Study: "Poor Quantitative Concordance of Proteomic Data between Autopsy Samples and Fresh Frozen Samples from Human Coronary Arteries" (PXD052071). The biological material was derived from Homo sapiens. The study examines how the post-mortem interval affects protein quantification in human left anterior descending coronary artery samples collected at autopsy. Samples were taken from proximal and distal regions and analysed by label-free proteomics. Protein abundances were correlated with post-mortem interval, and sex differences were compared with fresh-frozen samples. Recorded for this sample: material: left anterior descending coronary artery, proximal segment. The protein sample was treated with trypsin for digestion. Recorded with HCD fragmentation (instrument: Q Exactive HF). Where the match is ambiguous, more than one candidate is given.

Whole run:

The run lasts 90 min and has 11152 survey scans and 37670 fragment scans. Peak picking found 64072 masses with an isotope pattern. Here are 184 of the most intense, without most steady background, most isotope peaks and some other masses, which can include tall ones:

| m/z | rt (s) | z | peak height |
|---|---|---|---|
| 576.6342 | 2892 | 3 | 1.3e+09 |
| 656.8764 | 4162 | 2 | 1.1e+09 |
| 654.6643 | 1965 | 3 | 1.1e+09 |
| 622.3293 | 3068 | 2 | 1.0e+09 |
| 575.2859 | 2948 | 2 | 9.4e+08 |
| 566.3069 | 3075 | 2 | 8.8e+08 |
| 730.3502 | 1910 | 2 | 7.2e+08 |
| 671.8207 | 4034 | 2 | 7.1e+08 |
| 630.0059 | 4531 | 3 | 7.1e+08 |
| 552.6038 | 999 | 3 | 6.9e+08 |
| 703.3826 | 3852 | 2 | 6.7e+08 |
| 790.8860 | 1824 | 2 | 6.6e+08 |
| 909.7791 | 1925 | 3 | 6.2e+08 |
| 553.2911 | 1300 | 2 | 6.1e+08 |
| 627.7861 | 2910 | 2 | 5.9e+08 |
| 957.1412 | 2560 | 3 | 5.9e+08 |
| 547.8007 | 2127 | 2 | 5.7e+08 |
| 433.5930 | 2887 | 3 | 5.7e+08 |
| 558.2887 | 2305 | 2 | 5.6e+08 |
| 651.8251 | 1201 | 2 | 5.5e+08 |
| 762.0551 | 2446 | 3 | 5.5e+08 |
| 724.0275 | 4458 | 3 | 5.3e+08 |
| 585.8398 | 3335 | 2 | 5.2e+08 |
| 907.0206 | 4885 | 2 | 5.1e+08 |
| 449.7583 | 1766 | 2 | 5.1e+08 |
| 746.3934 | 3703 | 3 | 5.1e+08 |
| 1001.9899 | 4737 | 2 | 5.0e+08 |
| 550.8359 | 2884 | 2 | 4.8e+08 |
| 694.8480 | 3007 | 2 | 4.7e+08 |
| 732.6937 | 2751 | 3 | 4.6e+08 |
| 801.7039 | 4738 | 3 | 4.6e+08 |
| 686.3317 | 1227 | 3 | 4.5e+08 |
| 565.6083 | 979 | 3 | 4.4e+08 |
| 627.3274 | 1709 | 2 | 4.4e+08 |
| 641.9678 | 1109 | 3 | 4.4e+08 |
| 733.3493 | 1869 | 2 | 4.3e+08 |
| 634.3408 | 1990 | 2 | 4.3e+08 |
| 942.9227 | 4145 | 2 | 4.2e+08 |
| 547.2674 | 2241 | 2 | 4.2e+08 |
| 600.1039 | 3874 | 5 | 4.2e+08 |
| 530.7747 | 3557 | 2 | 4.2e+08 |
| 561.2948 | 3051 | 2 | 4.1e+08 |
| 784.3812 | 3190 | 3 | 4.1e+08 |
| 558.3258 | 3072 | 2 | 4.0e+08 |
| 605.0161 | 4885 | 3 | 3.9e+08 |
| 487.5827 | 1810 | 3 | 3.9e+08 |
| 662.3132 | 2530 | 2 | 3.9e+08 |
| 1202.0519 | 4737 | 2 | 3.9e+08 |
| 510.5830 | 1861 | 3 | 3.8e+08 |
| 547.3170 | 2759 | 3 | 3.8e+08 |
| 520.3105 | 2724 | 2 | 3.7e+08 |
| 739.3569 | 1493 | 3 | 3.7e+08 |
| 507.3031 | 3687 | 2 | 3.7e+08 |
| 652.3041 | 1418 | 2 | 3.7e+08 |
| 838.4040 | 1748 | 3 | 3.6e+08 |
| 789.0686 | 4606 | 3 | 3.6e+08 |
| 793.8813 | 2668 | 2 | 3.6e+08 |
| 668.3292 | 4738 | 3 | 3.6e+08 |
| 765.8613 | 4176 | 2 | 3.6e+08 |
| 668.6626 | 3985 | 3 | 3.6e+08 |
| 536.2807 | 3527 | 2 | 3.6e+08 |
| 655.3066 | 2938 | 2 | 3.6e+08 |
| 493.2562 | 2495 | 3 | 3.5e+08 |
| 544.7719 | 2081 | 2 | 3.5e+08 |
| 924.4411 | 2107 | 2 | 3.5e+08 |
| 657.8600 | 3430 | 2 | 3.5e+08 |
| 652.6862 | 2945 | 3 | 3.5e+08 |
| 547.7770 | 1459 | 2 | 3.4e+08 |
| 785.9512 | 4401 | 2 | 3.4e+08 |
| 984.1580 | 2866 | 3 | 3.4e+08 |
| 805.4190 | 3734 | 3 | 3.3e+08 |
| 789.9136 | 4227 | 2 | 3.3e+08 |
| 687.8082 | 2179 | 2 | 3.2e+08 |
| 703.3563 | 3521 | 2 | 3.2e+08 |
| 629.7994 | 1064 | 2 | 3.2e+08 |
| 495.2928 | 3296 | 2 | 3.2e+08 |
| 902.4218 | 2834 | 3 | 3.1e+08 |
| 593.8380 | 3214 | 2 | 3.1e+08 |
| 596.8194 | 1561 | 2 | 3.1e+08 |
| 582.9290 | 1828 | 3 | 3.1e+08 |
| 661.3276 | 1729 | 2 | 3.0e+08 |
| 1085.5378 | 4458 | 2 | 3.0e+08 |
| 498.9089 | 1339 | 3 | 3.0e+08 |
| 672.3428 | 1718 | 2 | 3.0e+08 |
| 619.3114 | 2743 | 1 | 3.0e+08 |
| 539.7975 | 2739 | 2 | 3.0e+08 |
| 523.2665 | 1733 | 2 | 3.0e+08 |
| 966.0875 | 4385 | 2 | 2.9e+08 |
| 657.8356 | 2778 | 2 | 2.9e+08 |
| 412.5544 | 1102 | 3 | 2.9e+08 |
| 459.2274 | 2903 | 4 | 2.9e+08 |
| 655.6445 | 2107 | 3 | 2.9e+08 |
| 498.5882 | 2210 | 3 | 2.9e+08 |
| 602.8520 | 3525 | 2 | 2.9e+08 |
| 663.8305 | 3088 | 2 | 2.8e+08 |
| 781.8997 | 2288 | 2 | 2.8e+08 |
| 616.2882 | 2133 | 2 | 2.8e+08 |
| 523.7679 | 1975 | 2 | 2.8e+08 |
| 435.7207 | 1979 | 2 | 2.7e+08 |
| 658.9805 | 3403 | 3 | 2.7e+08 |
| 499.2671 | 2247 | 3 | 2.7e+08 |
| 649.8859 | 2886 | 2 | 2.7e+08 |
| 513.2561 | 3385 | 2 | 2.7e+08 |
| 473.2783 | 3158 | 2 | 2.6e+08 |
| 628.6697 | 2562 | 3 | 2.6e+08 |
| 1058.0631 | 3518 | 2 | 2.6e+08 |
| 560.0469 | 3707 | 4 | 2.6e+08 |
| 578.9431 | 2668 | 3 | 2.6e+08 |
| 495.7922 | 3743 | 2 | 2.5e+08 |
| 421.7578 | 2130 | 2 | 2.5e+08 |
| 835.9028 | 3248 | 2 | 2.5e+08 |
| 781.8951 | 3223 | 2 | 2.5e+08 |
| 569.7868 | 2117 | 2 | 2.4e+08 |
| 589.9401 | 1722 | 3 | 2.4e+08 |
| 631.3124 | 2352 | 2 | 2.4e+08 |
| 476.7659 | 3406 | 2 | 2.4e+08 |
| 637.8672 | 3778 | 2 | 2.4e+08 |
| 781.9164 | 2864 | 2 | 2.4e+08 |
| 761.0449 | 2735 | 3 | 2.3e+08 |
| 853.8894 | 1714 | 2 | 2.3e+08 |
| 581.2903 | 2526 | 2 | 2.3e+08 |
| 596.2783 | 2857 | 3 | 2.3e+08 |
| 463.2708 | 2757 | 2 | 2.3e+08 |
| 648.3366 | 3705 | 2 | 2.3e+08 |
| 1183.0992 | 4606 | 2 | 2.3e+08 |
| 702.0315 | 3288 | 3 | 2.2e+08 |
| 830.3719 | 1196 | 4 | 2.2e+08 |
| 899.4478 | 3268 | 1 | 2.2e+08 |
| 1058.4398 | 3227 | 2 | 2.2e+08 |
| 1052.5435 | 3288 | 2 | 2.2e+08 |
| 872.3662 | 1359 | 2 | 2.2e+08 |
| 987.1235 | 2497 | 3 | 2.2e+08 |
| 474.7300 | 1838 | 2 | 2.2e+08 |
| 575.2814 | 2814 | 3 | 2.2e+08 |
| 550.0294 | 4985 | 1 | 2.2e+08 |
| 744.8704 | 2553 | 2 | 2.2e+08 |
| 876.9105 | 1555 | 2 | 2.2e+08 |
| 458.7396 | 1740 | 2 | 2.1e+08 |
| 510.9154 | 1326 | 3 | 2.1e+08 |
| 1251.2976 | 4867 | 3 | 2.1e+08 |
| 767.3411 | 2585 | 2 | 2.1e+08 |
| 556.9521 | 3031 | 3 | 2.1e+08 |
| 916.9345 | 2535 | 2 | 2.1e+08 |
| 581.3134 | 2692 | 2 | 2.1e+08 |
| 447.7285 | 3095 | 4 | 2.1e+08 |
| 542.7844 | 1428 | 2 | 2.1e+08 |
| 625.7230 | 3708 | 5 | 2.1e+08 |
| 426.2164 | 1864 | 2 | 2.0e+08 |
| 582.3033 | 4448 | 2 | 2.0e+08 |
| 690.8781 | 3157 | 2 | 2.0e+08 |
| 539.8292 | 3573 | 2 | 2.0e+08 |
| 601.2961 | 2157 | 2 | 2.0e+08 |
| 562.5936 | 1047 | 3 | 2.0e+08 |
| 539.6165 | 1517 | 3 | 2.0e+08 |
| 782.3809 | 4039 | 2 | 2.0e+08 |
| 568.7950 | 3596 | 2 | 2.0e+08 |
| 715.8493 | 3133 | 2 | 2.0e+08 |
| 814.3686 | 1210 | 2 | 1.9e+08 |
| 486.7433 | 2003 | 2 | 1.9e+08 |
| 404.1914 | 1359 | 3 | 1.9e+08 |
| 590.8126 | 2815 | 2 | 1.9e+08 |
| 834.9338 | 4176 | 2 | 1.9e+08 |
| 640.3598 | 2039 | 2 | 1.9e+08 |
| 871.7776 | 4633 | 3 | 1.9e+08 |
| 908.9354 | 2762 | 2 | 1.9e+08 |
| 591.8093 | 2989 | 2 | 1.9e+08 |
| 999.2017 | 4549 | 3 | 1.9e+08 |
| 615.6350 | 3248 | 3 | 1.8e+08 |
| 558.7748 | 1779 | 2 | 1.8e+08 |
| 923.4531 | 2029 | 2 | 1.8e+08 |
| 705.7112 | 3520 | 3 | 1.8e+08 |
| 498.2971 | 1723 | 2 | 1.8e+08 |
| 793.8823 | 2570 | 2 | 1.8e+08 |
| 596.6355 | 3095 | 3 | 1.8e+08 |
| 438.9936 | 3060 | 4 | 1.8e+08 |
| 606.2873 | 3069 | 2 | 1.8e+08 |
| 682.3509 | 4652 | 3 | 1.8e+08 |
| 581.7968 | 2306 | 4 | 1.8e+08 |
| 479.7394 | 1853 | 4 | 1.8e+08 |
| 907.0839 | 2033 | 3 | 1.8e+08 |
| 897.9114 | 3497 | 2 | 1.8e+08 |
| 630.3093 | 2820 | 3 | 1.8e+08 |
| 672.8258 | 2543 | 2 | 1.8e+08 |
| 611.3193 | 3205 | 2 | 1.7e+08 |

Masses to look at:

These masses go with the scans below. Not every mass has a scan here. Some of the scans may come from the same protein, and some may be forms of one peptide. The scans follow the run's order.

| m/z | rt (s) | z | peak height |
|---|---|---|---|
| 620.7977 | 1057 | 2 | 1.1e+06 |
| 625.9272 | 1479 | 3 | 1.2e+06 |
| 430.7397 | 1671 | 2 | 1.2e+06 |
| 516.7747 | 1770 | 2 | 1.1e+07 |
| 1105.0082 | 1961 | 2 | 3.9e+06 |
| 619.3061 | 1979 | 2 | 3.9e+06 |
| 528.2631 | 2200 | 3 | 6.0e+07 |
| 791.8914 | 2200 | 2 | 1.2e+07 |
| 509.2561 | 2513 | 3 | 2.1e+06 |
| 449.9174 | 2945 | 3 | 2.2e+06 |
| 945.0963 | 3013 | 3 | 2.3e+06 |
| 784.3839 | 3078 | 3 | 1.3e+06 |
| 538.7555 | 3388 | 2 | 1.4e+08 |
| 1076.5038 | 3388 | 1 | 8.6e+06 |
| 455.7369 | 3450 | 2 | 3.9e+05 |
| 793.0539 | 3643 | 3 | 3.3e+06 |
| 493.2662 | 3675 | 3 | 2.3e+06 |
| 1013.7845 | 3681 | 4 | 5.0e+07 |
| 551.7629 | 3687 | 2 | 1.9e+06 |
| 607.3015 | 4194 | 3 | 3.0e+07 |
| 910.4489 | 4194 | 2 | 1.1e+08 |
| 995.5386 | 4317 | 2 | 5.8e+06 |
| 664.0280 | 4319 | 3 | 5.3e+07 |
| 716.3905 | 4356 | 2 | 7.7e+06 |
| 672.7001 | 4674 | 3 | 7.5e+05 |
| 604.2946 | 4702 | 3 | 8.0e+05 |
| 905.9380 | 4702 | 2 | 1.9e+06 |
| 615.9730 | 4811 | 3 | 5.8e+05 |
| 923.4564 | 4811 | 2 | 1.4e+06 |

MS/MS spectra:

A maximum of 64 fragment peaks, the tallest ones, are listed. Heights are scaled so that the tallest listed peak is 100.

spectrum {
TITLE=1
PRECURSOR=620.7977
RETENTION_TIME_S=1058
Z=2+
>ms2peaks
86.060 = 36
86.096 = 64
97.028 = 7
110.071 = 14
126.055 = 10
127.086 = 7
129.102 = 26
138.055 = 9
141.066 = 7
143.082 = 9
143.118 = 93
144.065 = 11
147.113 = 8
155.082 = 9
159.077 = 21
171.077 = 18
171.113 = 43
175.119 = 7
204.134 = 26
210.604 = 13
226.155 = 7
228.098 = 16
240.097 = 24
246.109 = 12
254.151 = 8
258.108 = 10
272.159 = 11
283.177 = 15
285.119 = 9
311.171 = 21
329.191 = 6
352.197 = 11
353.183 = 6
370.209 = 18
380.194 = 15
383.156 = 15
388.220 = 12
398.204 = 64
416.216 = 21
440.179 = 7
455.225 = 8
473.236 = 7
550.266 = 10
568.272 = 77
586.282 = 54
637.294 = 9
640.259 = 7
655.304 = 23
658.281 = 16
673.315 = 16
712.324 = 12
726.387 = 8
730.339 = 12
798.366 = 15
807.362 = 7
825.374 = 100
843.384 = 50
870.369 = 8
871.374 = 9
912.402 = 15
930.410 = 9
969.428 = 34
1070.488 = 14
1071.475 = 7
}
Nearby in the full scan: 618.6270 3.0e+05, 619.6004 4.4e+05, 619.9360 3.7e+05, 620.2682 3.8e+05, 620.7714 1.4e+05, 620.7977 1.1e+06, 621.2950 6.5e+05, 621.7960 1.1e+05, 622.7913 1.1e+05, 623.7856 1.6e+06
Candidates: no confident match

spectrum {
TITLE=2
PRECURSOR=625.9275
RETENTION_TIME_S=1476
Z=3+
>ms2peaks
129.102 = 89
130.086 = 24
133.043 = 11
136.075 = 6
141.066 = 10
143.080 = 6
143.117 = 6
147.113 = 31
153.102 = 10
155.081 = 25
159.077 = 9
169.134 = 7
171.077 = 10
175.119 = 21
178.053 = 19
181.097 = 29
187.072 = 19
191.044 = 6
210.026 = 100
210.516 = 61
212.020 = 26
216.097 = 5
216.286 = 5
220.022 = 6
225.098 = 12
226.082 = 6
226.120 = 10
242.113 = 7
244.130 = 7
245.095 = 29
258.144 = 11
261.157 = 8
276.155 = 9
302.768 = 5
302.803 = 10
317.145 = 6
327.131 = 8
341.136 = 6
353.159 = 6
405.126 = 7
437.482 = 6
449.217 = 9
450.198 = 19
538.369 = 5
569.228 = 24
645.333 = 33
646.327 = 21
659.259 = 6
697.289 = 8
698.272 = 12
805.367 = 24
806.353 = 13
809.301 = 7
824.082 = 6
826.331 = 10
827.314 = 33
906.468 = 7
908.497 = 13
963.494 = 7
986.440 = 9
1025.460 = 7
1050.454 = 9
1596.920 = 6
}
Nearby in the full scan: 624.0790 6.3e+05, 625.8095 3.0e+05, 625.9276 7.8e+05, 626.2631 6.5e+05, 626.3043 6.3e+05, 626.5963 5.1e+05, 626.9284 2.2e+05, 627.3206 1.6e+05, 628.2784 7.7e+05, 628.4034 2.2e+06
Candidates: {"HSQTDQ(+0.98)EPM(+15.99)C(+57.02)PVGMNK": 0.65, "HSQTDQ(+0.98)EP(+15.99)MC(+57.02)PVGMNK": 0.25}
Localization is not certain.
Protein: Collagen alpha-2(IV) chain (COL4A2, P08572)
Matched peaks, assuming the first: 129.102 [y_1-H2O]; 130.086 [y_1-NH3]; 133.043 [imm(C(cam))]; 147.113 [y_1]; 225.098 [b_2]; 244.130 [y_2-NH3]; 261.157 [y_2]; 317.145 [SQT internal]; 353.159 [b_3]; 405.126 [PM(+15.99)C(+57.02) internal]; 449.217 [y_4]; 569.228 [b_5]; 645.333 [y_6]; 698.272 [b_6]; 805.367 [y_7]; 809.301 [b_7-H2O]; 826.331 [y_14 2+]; 827.314 [b_7]

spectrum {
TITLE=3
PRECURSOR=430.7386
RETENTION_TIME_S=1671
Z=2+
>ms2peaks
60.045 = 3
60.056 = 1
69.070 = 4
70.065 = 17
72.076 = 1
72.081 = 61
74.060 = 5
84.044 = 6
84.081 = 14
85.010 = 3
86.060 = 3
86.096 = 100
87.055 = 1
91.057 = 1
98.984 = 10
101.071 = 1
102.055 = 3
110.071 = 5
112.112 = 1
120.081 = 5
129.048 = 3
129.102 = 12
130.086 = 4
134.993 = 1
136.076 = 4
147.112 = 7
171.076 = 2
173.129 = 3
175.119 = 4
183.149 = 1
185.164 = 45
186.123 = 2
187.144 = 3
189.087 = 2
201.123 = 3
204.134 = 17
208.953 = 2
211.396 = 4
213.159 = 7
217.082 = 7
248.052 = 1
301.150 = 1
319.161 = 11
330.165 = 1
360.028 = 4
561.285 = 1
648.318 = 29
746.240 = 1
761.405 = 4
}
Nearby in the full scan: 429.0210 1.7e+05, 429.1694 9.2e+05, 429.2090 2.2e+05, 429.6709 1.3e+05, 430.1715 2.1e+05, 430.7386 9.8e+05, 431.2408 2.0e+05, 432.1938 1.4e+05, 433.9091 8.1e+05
Candidates: {"VISELN(+0.98)GK": 0.99}
Protein: Large ribosomal subunit protein P2 (RPLP2, P05387)
Matched peaks: 60.045 [imm(S)]; 72.081 [imm(V)]; 84.044 [imm(E-H2O)]; 84.081 [imm(K-NH3)]; 86.096 [imm(L/I)]; 102.055 [imm(E)]; 129.102 [y_1-H2O]; 130.086 [y_1-NH3]; 147.112 [y_1]; 173.129 [IS-CO internal]; 185.164 [a_2]; 186.123 [y_2-H2O]; 189.087 [SE-CO internal]; 201.123 [IS internal]; 204.134 [y_2]; 213.159 [b_2]; 217.082 [SE internal]; 301.150 [y_3-H2O]; 319.161 [y_3]; 330.165 [ISE internal]; 561.285 [y_5]; 648.318 [y_6]; 761.405 [y_7]

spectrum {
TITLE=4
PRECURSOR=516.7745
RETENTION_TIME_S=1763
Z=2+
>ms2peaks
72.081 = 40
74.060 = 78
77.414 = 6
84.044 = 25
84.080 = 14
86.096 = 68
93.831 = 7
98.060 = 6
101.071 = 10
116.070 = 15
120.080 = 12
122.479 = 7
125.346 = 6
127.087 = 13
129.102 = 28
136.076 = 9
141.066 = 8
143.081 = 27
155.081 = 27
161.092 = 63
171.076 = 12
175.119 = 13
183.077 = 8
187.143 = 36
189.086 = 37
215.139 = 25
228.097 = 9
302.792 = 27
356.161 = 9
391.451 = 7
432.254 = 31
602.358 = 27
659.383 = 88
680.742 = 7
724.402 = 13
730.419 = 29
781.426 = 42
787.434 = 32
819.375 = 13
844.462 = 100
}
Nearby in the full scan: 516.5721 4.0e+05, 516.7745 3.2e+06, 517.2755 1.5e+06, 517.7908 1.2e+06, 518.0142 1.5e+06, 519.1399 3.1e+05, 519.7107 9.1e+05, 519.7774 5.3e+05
Candidates: {"TSGGAGGLGSLR": 0.99}
Protein: Desmin (DES, P17661)
Matched peaks: 74.060 [a_1]; 86.096 [imm(L/I)]; 161.092 [a_2]; 171.076 [b_2-H2O]; 175.119 [y_1]; 189.086 [b_2]; 228.097 [b_3-H2O]; 432.254 [y_4]; 602.358 [y_6]; 659.383 [y_7]; 730.419 [y_8]; 787.434 [y_9]; 844.462 [y_10]

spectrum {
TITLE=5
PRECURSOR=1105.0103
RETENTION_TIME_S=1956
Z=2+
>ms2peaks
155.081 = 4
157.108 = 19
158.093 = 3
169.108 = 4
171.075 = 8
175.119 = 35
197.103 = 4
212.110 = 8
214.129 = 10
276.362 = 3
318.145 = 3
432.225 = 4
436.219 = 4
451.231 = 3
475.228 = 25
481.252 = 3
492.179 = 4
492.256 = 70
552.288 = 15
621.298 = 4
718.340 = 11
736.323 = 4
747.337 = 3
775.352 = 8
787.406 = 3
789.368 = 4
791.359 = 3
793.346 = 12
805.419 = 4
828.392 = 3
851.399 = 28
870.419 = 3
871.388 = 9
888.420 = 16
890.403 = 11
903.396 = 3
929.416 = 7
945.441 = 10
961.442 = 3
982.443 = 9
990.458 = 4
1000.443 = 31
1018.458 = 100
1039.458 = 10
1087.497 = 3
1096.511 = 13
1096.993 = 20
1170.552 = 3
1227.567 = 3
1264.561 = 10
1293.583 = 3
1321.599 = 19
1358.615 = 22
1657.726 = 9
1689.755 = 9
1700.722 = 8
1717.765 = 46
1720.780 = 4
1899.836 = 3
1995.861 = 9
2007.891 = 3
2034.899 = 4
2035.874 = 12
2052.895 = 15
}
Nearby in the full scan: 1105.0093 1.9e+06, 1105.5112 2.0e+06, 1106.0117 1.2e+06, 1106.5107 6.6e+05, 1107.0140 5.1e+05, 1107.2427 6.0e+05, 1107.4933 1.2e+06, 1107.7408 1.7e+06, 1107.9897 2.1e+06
Candidates: {"RGPP(+15.99)GAP(+15.99)GEMGPQGPP(+15.99)GEP(+15.99)GFR": 0.70}
Protein: Collagen alpha-2(IV) chain (COL4A2, P08572), if the peptide is right
Matched peaks: 155.081 [GP internal]; 157.108 [y_1-H2O]; 158.093 [y_1-NH3]; 171.075 [P(+15.99)G internal]; 175.119 [y_1]; 197.103 [b_2-NH3]; 214.129 [b_2]; 318.145 [P(+15.99)GF internal]; 475.228 [y_4-NH3]; 481.252 [b_5]; 492.256 [y_4]; 552.288 [b_6]; 621.298 [y_5]; 791.359 [y_7]; 851.399 [b_9]; 870.419 [y_8-H2O]; 871.388 [y_8-NH3]; 888.420 [y_8]; 945.441 [y_9]; 982.443 [b_10]; 1039.458 [b_11]; 1170.552 [y_11]; 1227.567 [y_12]; 1264.561 [b_13]; 1321.599 [b_14]; 1358.615 [y_13]; 1657.726 [y_16]; 1689.755 [a_18]; 1700.722 [b_18-NH3]; 1717.765 [b_18]; 1995.861 [y_20]; 2034.899 [b_21]; 2035.874 [y_21-NH3]; 2052.895 [y_21]

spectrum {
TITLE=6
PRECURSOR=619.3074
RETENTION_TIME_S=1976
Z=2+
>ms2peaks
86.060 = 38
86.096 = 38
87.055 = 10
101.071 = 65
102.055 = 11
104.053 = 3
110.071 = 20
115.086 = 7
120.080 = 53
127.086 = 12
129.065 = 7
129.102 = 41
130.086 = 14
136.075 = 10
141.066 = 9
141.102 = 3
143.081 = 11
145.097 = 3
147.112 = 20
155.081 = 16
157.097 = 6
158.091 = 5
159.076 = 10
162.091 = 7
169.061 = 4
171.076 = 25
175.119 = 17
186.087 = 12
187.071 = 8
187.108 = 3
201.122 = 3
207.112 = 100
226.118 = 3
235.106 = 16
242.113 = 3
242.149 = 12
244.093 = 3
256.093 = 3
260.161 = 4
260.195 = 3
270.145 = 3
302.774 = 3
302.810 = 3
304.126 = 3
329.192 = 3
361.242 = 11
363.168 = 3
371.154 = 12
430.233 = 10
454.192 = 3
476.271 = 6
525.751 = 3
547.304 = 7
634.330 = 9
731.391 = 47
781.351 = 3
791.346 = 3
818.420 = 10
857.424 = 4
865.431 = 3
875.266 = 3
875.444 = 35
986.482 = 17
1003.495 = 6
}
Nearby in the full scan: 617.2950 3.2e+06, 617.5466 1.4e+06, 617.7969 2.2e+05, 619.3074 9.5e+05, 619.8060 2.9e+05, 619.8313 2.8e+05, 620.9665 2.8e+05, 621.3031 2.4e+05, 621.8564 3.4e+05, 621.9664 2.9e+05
Candidates: {"SFQGSPSADTLK": 0.99}
Protein: Collagen alpha-2(IV) chain (COL4A2, P08572)
Matched peaks: 86.096 [imm(L/I)]; 101.071 [imm(Q)]; 120.080 [imm(F)]; 129.102 [y_1-H2O]; 130.086 [y_1-NH3]; 141.066 [SA-H2O internal]; 147.112 [y_1]; 158.091 [QG-CO internal]; 159.076 [SA internal]; 186.087 [QG internal]; 187.071 [AD internal]; 207.112 [a_2]; 235.106 [b_2]; 242.113 [GSP internal]; 260.195 [y_2]; 361.242 [y_3]; 363.168 [b_3]; 371.154 [PSAD internal]; 476.271 [y_4]; 547.304 [y_5]; 634.330 [y_6]; 731.391 [y_7]; 818.420 [y_8]; 857.424 [y_9-H2O]; 875.444 [y_9]; 986.482 [y_10-NH3]; 1003.495 [y_10]

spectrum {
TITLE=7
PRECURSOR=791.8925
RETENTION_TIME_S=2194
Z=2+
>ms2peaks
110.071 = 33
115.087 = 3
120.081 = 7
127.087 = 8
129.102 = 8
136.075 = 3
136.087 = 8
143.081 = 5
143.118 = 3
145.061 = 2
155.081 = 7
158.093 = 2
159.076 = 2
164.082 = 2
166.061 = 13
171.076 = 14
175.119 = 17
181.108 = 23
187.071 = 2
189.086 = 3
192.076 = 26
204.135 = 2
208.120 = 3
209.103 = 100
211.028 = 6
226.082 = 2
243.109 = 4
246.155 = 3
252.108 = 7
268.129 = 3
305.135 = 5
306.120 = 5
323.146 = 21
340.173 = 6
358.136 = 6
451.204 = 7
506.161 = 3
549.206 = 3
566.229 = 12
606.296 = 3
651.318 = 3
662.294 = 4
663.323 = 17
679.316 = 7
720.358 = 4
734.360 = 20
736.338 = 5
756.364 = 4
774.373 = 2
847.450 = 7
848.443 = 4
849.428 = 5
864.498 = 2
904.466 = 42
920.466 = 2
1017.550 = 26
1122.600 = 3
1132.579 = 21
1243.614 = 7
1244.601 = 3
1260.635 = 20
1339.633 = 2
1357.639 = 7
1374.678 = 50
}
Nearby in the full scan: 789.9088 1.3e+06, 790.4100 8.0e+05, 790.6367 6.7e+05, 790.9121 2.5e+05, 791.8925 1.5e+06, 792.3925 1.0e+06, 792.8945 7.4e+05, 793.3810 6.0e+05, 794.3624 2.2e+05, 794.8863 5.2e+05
Candidates: {"AHNQDLGLAGSC(+57.02)LAR": 0.99}
Protein: Collagen alpha-2(IV) chain (COL4A2, P08572)
Matched peaks: 110.071 [imm(H)]; 145.061 [GS internal]; 158.093 [y_1-NH3]; 175.119 [y_1]; 181.108 [a_2]; 209.103 [b_2]; 243.109 [NQ internal]; 246.155 [y_2]; 252.108 [HN internal]; 305.135 [b_3-H2O]; 306.120 [b_3-NH3]; 323.146 [b_3]; 358.136 [NQD internal]; 451.204 [b_4]; 549.206 [b_5-NH3]; 566.229 [b_5]; 651.318 [a_6]; 662.294 [b_6-NH3]; 663.323 [y_6]; 679.316 [b_6]; 734.360 [y_7]; 736.338 [b_7]; 847.450 [y_8]; 849.428 [b_8]; 904.466 [y_9]; 920.466 [b_9]; 1017.550 [y_10]; 1132.579 [y_11]; 1243.614 [y_12-NH3]; 1260.635 [y_12]; 1357.639 [y_13-NH3]; 1374.678 [y_13]

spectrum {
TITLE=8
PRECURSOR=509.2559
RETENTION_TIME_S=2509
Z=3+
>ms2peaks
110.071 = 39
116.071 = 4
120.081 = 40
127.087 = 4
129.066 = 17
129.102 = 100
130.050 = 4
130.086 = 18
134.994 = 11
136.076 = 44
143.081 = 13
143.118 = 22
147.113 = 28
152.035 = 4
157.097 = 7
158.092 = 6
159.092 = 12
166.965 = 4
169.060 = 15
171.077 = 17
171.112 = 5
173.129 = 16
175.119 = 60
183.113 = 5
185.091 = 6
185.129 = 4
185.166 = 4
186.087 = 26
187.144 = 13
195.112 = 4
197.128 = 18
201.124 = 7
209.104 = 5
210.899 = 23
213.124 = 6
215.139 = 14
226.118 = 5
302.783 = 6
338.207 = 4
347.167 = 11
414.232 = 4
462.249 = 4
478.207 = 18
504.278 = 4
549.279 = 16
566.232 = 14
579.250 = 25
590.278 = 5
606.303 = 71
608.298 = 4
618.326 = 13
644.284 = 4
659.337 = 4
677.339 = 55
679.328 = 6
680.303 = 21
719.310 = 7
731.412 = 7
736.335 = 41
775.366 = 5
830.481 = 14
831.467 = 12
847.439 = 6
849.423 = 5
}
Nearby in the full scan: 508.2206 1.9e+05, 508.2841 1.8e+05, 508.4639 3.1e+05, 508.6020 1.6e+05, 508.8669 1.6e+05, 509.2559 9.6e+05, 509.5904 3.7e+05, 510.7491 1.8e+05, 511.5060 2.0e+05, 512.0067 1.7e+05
Against scan 7, this peptide measures about 57.02 Da lighter. Recurring here: scan 7's b_2, b_5, b_7, b_8 and y_1. Moved by the same mass: scan 7's y_6 to 606.303, y_7 to 677.339, y_9 to 847.439.
Candidates: {"AHNQDLGLAGSCLAR": 0.99}
Protein: Collagen alpha-2(IV) chain (COL4A2, P08572)
Matched peaks: 110.071 [imm(H)]; 158.092 [y_1-NH3]; 175.119 [y_1]; 209.104 [b_2]; 462.249 [y_4]; 549.279 [y_5]; 566.232 [b_5]; 606.303 [y_6]; 659.337 [y_13 2+]; 677.339 [y_7]; 719.310 [b_7-NH3]; 736.335 [b_7]; 847.439 [y_9]; 849.423 [b_8]

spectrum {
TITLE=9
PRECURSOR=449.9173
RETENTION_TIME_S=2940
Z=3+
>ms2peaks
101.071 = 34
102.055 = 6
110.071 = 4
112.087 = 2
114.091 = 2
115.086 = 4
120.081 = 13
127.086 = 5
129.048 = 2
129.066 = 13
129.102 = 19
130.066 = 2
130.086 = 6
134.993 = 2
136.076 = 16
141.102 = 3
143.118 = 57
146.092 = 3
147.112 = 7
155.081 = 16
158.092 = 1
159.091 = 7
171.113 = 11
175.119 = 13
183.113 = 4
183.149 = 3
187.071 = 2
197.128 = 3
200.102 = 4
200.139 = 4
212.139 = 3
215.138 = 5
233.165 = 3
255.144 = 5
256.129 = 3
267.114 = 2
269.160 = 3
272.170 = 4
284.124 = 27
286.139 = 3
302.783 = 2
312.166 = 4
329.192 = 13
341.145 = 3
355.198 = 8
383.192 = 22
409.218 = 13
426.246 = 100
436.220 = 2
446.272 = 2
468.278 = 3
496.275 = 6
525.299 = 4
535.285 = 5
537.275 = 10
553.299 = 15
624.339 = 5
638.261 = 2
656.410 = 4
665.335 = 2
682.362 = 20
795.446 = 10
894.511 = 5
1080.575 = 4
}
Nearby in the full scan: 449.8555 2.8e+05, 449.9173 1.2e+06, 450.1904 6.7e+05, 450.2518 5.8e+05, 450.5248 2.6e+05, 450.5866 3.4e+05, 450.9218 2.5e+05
Candidates: {"GLPGEVLGAQPGPR": 0.99}
Protein: Collagen alpha-2(IV) chain (COL4A2, P08572)
Matched peaks: 101.071 [imm(Q)]; 102.055 [imm(E)]; 112.087 [imm(R-NH3)]; 127.086 [PG-CO internal]; 129.066 [GA internal]; 143.118 [a_2]; 155.081 [PG internal]; 158.092 [y_1-NH3]; 171.113 [b_2]; 175.119 [y_1]; 187.071 [GE internal]; 200.102 [AQ internal]; 255.144 [y_2-NH3]; 272.170 [y_2]; 284.124 [PGE internal]; 286.139 [GEV internal]; 312.166 [y_3-NH3]; 329.192 [y_3]; 383.192 [PGEV internal]; 409.218 [y_4-NH3]; 426.246 [y_4]; 436.220 [b_5-H2O]; 496.275 [PGEVL internal]; 525.299 [a_6]; 535.285 [b_6-H2O]; 537.275 [y_5-NH3]; 553.299 [b_6]; 665.335 [y_7-NH3]; 682.362 [y_7]; 795.446 [y_8]; 894.511 [y_9]; 1080.575 [y_11]

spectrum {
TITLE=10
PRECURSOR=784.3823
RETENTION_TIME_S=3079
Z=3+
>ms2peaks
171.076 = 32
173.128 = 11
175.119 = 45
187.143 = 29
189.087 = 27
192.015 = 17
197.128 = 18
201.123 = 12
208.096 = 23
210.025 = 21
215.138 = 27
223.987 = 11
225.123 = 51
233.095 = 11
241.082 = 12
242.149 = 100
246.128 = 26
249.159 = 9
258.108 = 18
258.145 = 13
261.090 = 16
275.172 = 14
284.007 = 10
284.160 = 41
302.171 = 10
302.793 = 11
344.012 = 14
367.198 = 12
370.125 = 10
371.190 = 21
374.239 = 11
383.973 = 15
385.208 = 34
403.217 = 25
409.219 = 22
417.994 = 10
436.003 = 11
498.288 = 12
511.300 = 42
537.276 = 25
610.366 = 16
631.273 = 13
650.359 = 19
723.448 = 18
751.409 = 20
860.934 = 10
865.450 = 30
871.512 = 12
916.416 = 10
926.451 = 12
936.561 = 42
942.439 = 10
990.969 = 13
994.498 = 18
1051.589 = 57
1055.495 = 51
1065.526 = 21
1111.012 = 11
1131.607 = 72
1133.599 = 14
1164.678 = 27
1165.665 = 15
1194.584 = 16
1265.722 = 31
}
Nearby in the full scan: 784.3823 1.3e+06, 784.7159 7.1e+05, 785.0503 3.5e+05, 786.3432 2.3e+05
Candidates: {"LQEEMLQREEAENTLQSFR": 0.99}
Protein: Vimentin (VIM, P08670)
Matched peaks: 175.119 [y_1]; 225.123 [b_2-NH3]; 242.149 [b_2]; 367.198 [y_6-H2O 2+]; 371.190 [b_3]; 409.219 [y_3]; 537.276 [y_4]; 631.273 [b_5]; 650.359 [y_5]; 751.409 [y_6]; 860.934 [y_14 2+]; 865.450 [y_7]; 926.451 [y_15 2+]; 990.969 [y_16 2+]; 994.498 [y_8]; 1055.495 [y_17 2+]; 1065.526 [y_9]; 1111.012 [y_18-NH3 2+]; 1194.584 [y_10]
Probable co-eluting peptide: STITLDGGVLVHVQK (2+, m/z 783.95): 189.087 [b_2]; 275.172 [y_2]; 302.171 [b_3]; 374.239 [y_3]; 403.217 [b_4]; 511.300 [y_4]; 610.366 [y_5]; 723.448 [y_6]; 936.561 [y_9]; 1051.589 [y_10]; 1164.678 [y_11]; 1265.722 [y_12]

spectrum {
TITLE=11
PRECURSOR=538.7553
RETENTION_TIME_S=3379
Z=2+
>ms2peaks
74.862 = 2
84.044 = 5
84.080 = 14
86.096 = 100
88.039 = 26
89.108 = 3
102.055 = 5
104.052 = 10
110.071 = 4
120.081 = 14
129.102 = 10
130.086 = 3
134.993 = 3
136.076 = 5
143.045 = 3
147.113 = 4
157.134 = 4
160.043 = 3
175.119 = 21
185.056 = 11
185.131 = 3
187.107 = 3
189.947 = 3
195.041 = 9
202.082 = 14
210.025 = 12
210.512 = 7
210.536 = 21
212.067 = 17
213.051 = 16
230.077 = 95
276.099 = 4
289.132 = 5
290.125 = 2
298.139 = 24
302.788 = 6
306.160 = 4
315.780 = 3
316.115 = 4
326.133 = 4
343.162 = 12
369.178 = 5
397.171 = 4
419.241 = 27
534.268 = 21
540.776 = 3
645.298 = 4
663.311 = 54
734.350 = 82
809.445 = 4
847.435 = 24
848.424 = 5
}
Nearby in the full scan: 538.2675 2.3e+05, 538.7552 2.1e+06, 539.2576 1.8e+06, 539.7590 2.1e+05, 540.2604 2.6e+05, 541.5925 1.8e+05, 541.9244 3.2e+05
Candidates: {"DNLAEDIMR": 0.99}
Protein: Vimentin (VIM, P08670)
Matched peaks: 84.044 [imm(E-H2O)]; 86.096 [imm(L/I)]; 88.039 [a_1]; 102.055 [imm(E)]; 104.052 [imm(M)]; 175.119 [y_1]; 202.082 [a_2]; 212.067 [b_2-H2O]; 213.051 [b_2-NH3]; 230.077 [b_2]; 289.132 [y_2-NH3]; 306.160 [y_2]; 316.115 [AED internal]; 326.133 [b_3-NH3]; 343.162 [b_3]; 397.171 [b_4-NH3]; 419.241 [y_3]; 534.268 [y_4]; 645.298 [y_5-H2O]; 663.311 [y_5]; 734.350 [y_6]; 847.435 [y_7]

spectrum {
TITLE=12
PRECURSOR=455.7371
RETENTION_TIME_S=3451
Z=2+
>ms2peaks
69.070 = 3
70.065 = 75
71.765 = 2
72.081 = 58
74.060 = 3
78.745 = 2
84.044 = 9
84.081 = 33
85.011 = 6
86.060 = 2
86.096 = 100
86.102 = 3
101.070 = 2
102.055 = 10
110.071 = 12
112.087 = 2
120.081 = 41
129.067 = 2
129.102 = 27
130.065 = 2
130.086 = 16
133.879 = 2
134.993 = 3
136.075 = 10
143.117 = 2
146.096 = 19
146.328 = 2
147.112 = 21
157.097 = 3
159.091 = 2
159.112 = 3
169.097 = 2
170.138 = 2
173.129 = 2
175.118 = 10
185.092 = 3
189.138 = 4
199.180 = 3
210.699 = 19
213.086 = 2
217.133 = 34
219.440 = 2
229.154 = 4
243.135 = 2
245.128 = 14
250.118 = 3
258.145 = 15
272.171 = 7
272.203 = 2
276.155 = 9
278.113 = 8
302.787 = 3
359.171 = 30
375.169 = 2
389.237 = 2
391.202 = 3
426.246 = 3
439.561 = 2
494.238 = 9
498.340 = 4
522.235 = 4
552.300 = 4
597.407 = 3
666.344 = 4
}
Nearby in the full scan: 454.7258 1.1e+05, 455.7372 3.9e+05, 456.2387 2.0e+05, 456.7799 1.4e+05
Candidates: {"(+26.02)-FANYIEK": 0.90}
Protein: Desmin (DES, P17661)
Matched peaks: 84.044 [imm(E-H2O)]; 84.081 [imm(K-NH3)]; 86.096 [imm(L/I)]; 102.055 [imm(E)]; 120.081 [imm(F)]; 129.102 [y_1-H2O]; 130.086 [y_1-NH3]; 136.075 [imm(Y)]; 146.096 [a_1]; 147.112 [y_1]; 217.133 [a_2]; 243.135 [IE internal]; 245.128 [b_2]; 250.118 [NY-CO internal]; 258.145 [y_2-H2O]; 276.155 [y_2]; 278.113 [NY internal]; 359.171 [b_3]; 389.237 [y_3]; 494.238 [a_4]; 522.235 [b_4]; 552.300 [y_4]; 666.344 [y_5]

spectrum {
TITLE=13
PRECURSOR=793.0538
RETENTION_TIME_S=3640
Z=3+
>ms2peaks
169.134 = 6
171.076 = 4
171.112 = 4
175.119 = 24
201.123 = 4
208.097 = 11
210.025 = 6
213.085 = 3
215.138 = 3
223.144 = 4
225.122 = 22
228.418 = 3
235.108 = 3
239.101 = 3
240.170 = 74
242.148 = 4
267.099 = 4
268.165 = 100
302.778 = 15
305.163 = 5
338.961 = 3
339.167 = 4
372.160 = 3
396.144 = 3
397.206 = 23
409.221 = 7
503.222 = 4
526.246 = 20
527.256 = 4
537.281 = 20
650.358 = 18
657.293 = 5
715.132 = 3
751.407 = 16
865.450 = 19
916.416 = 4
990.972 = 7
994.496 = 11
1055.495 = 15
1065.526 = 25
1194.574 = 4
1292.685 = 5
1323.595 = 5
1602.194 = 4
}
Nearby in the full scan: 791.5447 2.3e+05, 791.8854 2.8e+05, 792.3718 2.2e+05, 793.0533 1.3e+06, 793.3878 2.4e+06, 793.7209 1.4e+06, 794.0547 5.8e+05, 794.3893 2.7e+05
Against scan 10, this peptide measures about 26.01 Da heavier. The peaks in common include scan 10's y_5, y_6, y_7, y_8, y_9, y_10, y_16 2+ and y_17 2+. Shifted by that mass: scan 10's b_2 to 268.165, b_3 to 397.206, b_5 to 657.293.
Candidates: {"(+26.02)-LQEEMLQREEAENTLQSFR": 0.90}
Protein: Vimentin (VIM, P08670)
Matched peaks: 175.119 [y_1]; 215.138 [TL internal]; 235.108 [SF internal]; 240.170 [a_2]; 242.148 [LQ internal]; 268.165 [b_2]; 305.163 [y_2-NH3]; 397.206 [b_3]; 409.221 [y_3]; 526.246 [b_4]; 537.281 [y_4]; 650.358 [y_5]; 657.293 [b_5]; 751.407 [y_6]; 865.450 [y_7]; 990.972 [y_16 2+]; 994.496 [y_8]; 1055.495 [y_17 2+]; 1065.526 [y_9]; 1194.574 [y_10]; 1323.595 [y_11]

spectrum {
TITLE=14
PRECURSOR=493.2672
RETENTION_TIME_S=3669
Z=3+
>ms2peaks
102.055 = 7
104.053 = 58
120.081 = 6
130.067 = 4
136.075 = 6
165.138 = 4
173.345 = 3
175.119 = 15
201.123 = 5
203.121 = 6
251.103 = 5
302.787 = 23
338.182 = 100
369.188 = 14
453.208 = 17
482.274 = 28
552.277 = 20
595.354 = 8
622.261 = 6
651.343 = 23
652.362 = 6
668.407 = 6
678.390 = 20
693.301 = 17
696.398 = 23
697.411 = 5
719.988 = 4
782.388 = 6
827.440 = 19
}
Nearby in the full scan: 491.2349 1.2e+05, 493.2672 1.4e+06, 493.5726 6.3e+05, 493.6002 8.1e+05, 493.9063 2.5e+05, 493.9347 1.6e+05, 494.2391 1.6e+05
Candidates: {"RPDLLTMVVDYR": 0.99}
Protein: Astrocytic phosphoprotein PEA-15 (PEA15, Q15121)
Matched peaks: 104.053 [imm(M)]; 136.075 [imm(Y)]; 175.119 [y_1]; 338.182 [y_2]; 369.188 [b_3]; 453.208 [y_3]; 482.274 [b_4]; 552.277 [y_4]; 595.354 [b_5]; 651.343 [y_5]; 668.407 [a_6]; 678.390 [b_6-H2O]; 696.398 [b_6]; 782.388 [y_6]; 827.440 [b_7]

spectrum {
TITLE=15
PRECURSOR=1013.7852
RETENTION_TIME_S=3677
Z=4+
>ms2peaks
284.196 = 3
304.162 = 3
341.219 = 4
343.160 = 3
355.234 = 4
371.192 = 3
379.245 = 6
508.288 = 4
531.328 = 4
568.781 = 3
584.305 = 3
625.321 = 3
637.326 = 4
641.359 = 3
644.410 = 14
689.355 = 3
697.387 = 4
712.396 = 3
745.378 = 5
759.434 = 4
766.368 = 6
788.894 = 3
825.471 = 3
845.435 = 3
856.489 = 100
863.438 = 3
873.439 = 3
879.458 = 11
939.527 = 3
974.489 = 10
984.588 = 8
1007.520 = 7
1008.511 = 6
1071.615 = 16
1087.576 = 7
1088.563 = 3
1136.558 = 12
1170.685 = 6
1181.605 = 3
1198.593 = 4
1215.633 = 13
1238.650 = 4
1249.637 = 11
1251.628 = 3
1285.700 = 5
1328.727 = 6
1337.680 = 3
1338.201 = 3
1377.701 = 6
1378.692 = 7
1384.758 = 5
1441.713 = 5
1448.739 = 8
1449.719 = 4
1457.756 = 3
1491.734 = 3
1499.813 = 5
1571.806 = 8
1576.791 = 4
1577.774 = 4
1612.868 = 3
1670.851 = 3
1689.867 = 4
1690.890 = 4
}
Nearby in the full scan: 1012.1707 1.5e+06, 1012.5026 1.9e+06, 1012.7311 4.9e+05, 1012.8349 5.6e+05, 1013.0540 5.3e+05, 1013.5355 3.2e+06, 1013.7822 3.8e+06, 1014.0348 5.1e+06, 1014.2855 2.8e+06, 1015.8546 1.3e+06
Candidates: {"KLHEEEIQELQAQIQ(+0.98)EQHVQIDVDVSKPDLTAALR": 0.45, "KLHEEEIQELQAQIQEQ(+0.98)HVQIDVDVSKPDLTAALR": 0.20, "KLHEEEIQELQAQIQEQHVQ(+0.98)IDVDVSKPDLTAALR": 0.15, "KLHEEEIQELQAQIQEQHVQIDVDVSKPDLTAALR picked at isotope +1": 0.15}
Protein: Vimentin (VIM, P08670)
Matched peaks, assuming the first: 341.219 [VQI internal]; 371.192 [EIQ internal]; 379.245 [b_3]; 508.288 [b_4]; 531.328 [y_5]; 568.781 [b_9 2+]; 625.321 [b_10 2+]; 637.326 [b_5]; 644.410 [y_6]; 689.355 [b_11 2+]; 759.434 [y_7]; 766.368 [b_6]; 788.894 [b_13 2+]; 845.435 [b_14 2+]; 856.489 [y_8]; 879.458 [b_7]; 974.489 [b_16 2+]; 984.588 [y_9]; 1007.520 [b_8]; 1071.615 [y_10]; 1136.558 [b_9]; 1170.685 [y_11]; 1238.650 [y_22 2+]; 1249.637 [b_10]; 1285.700 [y_12]; 1338.201 [y_24 2+]; 1377.701 [b_11]; 1384.758 [y_13]; 1441.713 [b_24 2+]; 1448.739 [b_12]; 1499.813 [y_14]; 1576.791 [b_13]; 1612.868 [y_15]; 1689.867 [b_14]

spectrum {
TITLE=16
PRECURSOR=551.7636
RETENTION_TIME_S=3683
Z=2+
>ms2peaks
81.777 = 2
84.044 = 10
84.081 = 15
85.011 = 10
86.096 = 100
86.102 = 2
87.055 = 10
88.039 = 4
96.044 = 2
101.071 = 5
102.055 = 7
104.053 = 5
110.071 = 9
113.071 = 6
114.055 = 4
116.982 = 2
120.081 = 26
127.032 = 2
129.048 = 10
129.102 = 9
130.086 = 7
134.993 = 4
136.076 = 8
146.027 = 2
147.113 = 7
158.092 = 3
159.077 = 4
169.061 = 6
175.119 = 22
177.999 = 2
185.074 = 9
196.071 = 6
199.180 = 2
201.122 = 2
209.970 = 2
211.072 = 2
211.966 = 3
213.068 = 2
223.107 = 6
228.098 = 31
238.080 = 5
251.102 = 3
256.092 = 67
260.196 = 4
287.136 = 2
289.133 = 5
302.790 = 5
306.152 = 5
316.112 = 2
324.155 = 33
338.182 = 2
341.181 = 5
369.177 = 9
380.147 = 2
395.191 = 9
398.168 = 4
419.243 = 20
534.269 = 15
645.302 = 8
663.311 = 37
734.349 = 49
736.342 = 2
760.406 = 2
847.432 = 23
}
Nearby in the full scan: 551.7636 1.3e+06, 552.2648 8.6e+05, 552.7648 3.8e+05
Against scan 11, this peptide measures about 26.02 Da heavier. Recurring here: scan 11's y_1, y_3, y_4, y_5, y_6 and y_7. Shifted by that mass: that scan's b_2 to 256.092, b_3 to 369.177.
Candidates: {"(+26.02)-DNLAEDIMR": 0.85}
Protein: Vimentin (VIM, P08670)
Matched peaks: 84.044 [imm(E-H2O)]; 86.096 [imm(L/I)]; 87.055 [imm(N)]; 88.039 [imm(D)]; 102.055 [imm(E)]; 104.053 [imm(M)]; 114.055 [a_1]; 158.092 [y_1-NH3]; 175.119 [y_1]; 228.098 [a_2]; 238.080 [b_2-H2O]; 256.092 [b_2]; 289.133 [y_2-NH3]; 316.112 [AED internal]; 341.181 [a_3]; 369.177 [b_3]; 419.243 [y_3]; 534.269 [y_4]; 645.302 [y_5-H2O]; 663.311 [y_5]; 734.349 [y_6]; 847.432 [y_7]

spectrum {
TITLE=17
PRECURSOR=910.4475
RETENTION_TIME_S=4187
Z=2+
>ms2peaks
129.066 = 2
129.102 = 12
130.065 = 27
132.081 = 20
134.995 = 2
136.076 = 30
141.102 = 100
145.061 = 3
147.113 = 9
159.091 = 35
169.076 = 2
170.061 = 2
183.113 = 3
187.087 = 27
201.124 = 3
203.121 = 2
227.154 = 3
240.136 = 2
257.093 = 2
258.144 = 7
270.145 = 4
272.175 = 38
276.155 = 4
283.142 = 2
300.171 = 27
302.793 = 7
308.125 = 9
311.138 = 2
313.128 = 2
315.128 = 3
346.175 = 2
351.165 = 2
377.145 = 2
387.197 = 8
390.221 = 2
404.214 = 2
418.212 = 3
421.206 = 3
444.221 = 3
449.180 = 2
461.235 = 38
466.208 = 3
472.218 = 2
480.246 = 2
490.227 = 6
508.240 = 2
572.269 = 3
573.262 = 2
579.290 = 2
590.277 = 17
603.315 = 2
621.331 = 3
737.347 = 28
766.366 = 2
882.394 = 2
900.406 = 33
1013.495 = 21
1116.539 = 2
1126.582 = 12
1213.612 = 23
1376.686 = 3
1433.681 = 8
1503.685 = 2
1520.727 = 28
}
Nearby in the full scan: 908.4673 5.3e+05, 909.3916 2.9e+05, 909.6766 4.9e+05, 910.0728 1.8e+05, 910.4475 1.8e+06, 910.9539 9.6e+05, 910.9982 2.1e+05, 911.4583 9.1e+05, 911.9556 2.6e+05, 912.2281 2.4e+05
Candidates: {"LWSGYSLLYFEGQEK": 0.98}
Protein: Collagen alpha-2(IV) chain (COL4A2, P08572)
Matched peaks: 129.102 [y_1-H2O]; 136.076 [imm(Y)]; 145.061 [SG internal]; 147.113 [y_1]; 159.091 [imm(W)]; 183.113 [SL-H2O internal]; 201.124 [SL internal]; 258.144 [y_2-H2O]; 272.175 [a_2]; 276.155 [y_2]; 283.142 [YF-CO internal]; 300.171 [b_2]; 308.125 [SGY internal]; 311.138 [YF internal]; 315.128 [EGQ internal]; 404.214 [y_3]; 421.206 [GYSL internal]; 444.221 [b_4]; 461.235 [y_4]; 572.269 [y_5-H2O]; 590.277 [y_5]; 737.347 [y_6]; 882.394 [y_7-H2O]; 900.406 [y_7]; 1013.495 [y_8]; 1126.582 [y_9]; 1213.612 [y_10]; 1376.686 [y_11]; 1520.727 [y_13]

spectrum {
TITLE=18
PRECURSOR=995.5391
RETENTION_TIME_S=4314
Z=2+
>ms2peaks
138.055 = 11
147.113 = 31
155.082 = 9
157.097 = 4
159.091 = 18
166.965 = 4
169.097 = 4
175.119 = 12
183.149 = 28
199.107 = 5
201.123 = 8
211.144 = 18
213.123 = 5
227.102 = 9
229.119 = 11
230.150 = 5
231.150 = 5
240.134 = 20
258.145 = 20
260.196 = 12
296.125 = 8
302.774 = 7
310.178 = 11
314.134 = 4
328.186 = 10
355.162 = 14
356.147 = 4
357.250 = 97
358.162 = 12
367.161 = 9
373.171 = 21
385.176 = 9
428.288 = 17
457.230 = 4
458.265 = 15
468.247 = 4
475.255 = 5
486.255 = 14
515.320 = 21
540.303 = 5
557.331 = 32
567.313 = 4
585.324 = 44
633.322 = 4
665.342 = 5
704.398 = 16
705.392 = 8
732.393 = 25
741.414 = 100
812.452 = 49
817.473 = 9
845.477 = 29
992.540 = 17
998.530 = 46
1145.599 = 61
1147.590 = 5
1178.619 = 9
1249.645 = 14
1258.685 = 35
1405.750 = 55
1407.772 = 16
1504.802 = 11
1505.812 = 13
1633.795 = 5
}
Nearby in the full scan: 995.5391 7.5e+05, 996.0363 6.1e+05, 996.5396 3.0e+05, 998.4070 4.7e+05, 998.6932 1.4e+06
Candidates: {"KEDLVFIFWAPESAPLK": 0.99}
Protein: Cofilin-1 (CFL1, P23528) (or a close relative)
Matched peaks: 147.113 [y_1]; 159.091 [imm(W)]; 169.097 [AP internal]; 183.149 [PL-CO internal]; 199.107 [PE-CO internal]; 201.123 [DL-CO internal]; 211.144 [PL internal]; 227.102 [PE internal]; 229.119 [DL internal]; 230.150 [a_2]; 240.134 [b_2-H2O]; 258.145 [b_2]; 260.196 [y_2]; 296.125 [PES-H2O internal]; 314.134 [PES internal]; 328.186 [DLV internal]; 355.162 [b_3-H2O]; 356.147 [b_3-NH3]; 357.250 [y_3]; 358.162 [EDL internal]; 373.171 [b_3]; 428.288 [y_4]; 457.230 [EDLV internal]; 468.247 [b_4-H2O]; 475.255 [DLVF internal]; 486.255 [b_4]; 515.320 [y_5]; 557.331 [a_5]; 567.313 [b_5-H2O]; 585.324 [b_5]; 665.342 [b_11-NH3 2+]; 704.398 [a_6]; 732.393 [b_6]; 741.414 [y_7]; 812.452 [y_8]; 845.477 [b_7]; 992.540 [b_8]; 998.530 [y_9]; 1145.599 [y_10]; 1178.619 [b_9]; 1258.685 [y_11]; 1405.750 [y_12]

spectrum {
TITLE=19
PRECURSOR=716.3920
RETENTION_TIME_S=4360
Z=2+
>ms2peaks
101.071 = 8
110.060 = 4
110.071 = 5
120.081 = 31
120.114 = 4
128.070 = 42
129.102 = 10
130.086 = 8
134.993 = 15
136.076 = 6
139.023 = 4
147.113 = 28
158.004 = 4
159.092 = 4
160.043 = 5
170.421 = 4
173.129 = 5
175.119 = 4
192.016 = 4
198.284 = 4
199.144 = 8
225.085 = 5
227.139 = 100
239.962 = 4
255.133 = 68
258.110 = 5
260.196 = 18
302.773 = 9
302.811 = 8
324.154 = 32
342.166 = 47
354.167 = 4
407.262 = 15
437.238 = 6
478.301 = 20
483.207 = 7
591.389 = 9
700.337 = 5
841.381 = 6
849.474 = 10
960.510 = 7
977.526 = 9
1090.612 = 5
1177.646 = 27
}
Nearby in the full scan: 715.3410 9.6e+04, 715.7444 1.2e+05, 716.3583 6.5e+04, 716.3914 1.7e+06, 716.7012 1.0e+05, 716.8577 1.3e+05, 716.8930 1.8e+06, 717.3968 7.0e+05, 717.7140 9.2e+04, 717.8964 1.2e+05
Candidates: {"(+26.02)-VESLQEEIAFLK": 0.85}
Protein: Vimentin (VIM, P08670)
Matched peaks: 101.071 [imm(Q)]; 120.081 [imm(F)]; 129.102 [y_1-H2O]; 130.086 [y_1-NH3]; 147.113 [y_1]; 227.139 [a_2]; 255.133 [b_2]; 258.110 [QE internal]; 260.196 [y_2]; 324.154 [b_3-H2O]; 342.166 [b_3]; 407.262 [y_3]; 437.238 [b_4-H2O]; 478.301 [y_4]; 591.389 [y_5]; 849.474 [y_7]; 960.510 [y_8-NH3]; 977.526 [y_8]; 1090.612 [y_9]; 1177.646 [y_10]

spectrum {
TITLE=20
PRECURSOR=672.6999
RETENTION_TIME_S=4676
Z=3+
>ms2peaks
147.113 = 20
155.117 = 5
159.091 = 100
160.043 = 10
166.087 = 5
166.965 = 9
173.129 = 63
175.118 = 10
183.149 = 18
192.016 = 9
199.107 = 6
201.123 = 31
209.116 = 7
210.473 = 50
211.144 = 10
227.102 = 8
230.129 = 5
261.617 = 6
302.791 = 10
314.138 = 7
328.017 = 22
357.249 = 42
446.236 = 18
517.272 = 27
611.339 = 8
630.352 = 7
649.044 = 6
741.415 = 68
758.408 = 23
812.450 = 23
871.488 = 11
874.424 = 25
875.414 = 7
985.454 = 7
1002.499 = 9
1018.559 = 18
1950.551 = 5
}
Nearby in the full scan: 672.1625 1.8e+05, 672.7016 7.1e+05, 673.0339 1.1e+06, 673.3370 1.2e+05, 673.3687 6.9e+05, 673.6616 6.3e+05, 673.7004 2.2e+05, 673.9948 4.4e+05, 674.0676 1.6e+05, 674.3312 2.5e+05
Relative to scan 18, this peptide measures about 26.01 Da heavier. The peaks in common include scan 18's y_1, y_3, y_7 and y_8. Moved by the same mass: that scan's b_5 to 611.339, b_6 to 758.408, b_7 to 871.488, b_8 to 1018.559.
Candidates: {"(+26.02)-KEDLVFIFWAPESAPLK": 0.85}
Protein: Cofilin-1 (CFL1, P23528) (or a close relative)
Matched peaks: 147.113 [y_1]; 155.117 [b_1]; 159.091 [imm(W)]; 183.149 [PL-CO internal]; 199.107 [PE-CO internal]; 211.144 [PL internal]; 227.102 [PE internal]; 357.249 [y_3]; 611.339 [b_5]; 741.415 [y_7]; 758.408 [b_6]; 812.450 [y_8]; 871.488 [b_7]; 1018.559 [b_8]

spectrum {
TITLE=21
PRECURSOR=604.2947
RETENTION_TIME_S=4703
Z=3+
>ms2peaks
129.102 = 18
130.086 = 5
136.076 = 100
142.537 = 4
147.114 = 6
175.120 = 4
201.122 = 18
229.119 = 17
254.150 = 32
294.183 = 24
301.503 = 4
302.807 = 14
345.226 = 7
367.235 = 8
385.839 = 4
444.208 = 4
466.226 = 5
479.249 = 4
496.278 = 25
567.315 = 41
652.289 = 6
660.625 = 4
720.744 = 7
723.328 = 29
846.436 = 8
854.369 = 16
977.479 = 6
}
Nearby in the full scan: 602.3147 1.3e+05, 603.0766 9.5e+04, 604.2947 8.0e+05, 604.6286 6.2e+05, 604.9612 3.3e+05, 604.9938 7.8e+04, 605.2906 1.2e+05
Candidates: {"(+26.02)-LNLEAINYMAADGDFK": 0.90}
Protein: Galectin-1 (LGALS1, P09382)
Matched peaks: 129.102 [y_1-H2O]; 130.086 [y_1-NH3]; 136.076 [imm(Y)]; 147.114 [y_1]; 254.150 [b_2]; 294.183 [y_2]; 367.235 [b_3]; 466.226 [y_4]; 479.249 [b_4-NH3]; 496.278 [b_4]; 567.315 [b_5]; 652.289 [y_6]; 723.328 [y_7]; 854.369 [y_8]

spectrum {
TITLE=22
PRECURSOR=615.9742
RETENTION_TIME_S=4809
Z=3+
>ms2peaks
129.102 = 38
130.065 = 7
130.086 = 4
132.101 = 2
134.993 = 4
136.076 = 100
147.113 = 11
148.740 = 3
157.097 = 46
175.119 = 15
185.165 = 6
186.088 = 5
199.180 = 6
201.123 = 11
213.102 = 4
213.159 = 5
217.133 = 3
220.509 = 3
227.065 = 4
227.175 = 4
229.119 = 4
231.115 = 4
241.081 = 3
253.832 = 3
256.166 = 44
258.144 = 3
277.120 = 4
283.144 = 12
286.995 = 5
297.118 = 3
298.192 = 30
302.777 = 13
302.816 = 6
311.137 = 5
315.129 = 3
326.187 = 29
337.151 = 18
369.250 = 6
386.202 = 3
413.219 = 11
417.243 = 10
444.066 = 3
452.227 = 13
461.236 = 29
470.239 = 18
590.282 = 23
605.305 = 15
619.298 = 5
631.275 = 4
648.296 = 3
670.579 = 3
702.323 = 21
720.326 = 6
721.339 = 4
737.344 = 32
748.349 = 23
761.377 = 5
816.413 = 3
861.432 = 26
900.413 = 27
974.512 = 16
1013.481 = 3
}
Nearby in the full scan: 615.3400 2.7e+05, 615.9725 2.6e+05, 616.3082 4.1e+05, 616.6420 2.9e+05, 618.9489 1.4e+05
Against scan 17, the neutral mass is about 26.02 Da heavier. Recurring here: scan 17's y_1, y_4, y_5, y_6, y_7 and y_8. Shifted by that mass: scan 17's b_2 to 326.187, b_4 to 470.239.
Candidates: {"(+26.02)-LWSGYSLLYFEGQEK": 0.90}
Protein: Collagen alpha-2(IV) chain (COL4A2, P08572)
Matched peaks: 129.102 [y_1-H2O]; 130.086 [y_1-NH3]; 136.076 [imm(Y)]; 147.113 [y_1]; 186.088 [GQ internal]; 199.180 [LL-CO internal]; 201.123 [SL internal]; 227.175 [LL internal]; 258.144 [y_2-H2O]; 277.120 [FE internal]; 283.144 [YF-CO internal]; 297.118 [EGQ-H2O internal]; 298.192 [a_2]; 311.137 [YF internal]; 315.129 [EGQ internal]; 326.187 [b_2]; 386.202 [y_3-H2O]; 413.219 [b_3]; 452.227 [b_4-H2O]; 461.236 [y_4]; 470.239 [b_4]; 590.282 [y_5]; 702.323 [b_6-H2O]; 720.326 [b_6]; 737.344 [y_6]; 900.413 [y_7]; 1013.481 [y_8]

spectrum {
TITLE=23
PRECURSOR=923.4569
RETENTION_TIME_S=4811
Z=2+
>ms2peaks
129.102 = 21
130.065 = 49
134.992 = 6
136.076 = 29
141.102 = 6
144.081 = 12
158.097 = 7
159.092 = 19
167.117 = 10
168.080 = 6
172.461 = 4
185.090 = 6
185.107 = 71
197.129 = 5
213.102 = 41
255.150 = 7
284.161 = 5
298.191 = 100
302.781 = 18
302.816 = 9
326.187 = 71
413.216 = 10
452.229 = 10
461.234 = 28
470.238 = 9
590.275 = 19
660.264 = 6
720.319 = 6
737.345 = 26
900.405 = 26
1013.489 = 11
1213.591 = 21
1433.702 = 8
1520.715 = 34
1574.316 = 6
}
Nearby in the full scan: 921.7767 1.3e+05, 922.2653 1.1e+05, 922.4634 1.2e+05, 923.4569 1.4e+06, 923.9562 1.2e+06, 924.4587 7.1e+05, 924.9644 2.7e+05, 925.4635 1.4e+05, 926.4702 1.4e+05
Same neutral mass as scan 22, at another charge and at about the same time. The peaks in common include scan 22's b_2, b_3, b_4, y_4, y_5, y_6, y_7 and y_8.
Candidates: {"(+26.02)-LWSGYSLLYFEGQEK": 0.85}
Protein: Collagen alpha-2(IV) chain (COL4A2, P08572)
Matched peaks: 129.102 [y_1-H2O]; 136.076 [imm(Y)]; 159.092 [imm(W)]; 298.191 [a_2]; 326.187 [b_2]; 413.216 [b_3]; 452.229 [b_4-H2O]; 461.234 [y_4]; 470.238 [b_4]; 590.275 [y_5]; 720.319 [y_6-NH3]; 737.345 [y_6]; 900.405 [y_7]; 1013.489 [y_8]; 1433.702 [y_12]; 1520.715 [y_13]

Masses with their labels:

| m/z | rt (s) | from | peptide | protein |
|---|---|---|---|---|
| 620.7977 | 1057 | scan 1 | not assigned | - |
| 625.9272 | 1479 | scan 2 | HSQTDQ(+0.98)EPM(+15.99)C(+57.02)PVGMNK (site uncertain) | COL4A2 |
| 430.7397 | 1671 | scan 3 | VISELN(+0.98)GK | RPLP2 |
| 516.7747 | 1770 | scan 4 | TSGGAGGLGSLR | DES |
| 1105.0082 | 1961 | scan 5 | RGPP(+15.99)GAP(+15.99)GEMGPQGPP(+15.99)GEP(+15.99)GFR (uncertain) | COL4A2, if the peptide is right |
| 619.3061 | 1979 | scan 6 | SFQGSPSADTLK | COL4A2 |
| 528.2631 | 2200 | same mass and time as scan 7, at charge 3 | AHNQDLGLAGSC(+57.02)LAR | COL4A2 |
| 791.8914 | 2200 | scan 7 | AHNQDLGLAGSC(+57.02)LAR | COL4A2 |
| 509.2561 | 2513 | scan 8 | AHNQDLGLAGSCLAR | COL4A2 |
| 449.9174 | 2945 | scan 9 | GLPGEVLGAQPGPR | COL4A2 |
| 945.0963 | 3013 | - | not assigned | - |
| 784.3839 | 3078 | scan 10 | LQEEMLQREEAENTLQSFR | VIM |
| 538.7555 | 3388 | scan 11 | DNLAEDIMR | VIM |
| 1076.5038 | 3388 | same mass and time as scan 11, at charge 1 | DNLAEDIMR | VIM |
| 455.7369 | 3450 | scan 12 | (+26.02)-FANYIEK | DES |
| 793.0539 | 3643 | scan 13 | (+26.02)-LQEEMLQREEAENTLQSFR | VIM |
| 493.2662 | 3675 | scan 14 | RPDLLTMVVDYR | PEA15 |
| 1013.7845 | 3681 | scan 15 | KLHEEEIQELQAQIQ(+0.98)EQHVQIDVDVSKPDLTAALR (modification uncertain) | VIM |
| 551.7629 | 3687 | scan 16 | (+26.02)-DNLAEDIMR | VIM |
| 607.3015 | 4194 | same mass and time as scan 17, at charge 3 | LWSGYSLLYFEGQEK | COL4A2 |
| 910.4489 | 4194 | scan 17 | LWSGYSLLYFEGQEK | COL4A2 |
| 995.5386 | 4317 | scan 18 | KEDLVFIFWAPESAPLK | CFL1 (or a close relative) |
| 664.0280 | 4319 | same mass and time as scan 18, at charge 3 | KEDLVFIFWAPESAPLK | CFL1 (or a close relative) |
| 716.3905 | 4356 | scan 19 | (+26.02)-VESLQEEIAFLK | VIM |
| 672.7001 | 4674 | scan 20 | (+26.02)-KEDLVFIFWAPESAPLK | CFL1 (or a close relative) |
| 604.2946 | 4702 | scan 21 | (+26.02)-LNLEAINYMAADGDFK | LGALS1 |
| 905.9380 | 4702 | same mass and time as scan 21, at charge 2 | (+26.02)-LNLEAINYMAADGDFK | LGALS1 |
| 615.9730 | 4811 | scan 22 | (+26.02)-LWSGYSLLYFEGQEK | COL4A2 |
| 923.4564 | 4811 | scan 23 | (+26.02)-LWSGYSLLYFEGQEK | COL4A2 |

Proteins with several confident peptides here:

- Scans 2, 6, 7, 8, 9, 17, 22 and 23: 5 peptides of Collagen alpha-2(IV) chain (COL4A2, P08572). These scans cover residues 771-784, 1495-1540 and 1683-1694 of its 1712 residues. Scan 5 may belong here too.
- Scans 4 and 12: 2 peptides of Desmin (DES, P17661). These scans cover residues 59-70 and 119-125 of its 470 residues.
- Scans 10, 11, 13, 15, 16 and 19: 4 peptides of Vimentin (VIM, P08670). These scans cover residues 176-184, 189-207 and 224-270 of its 466 residues.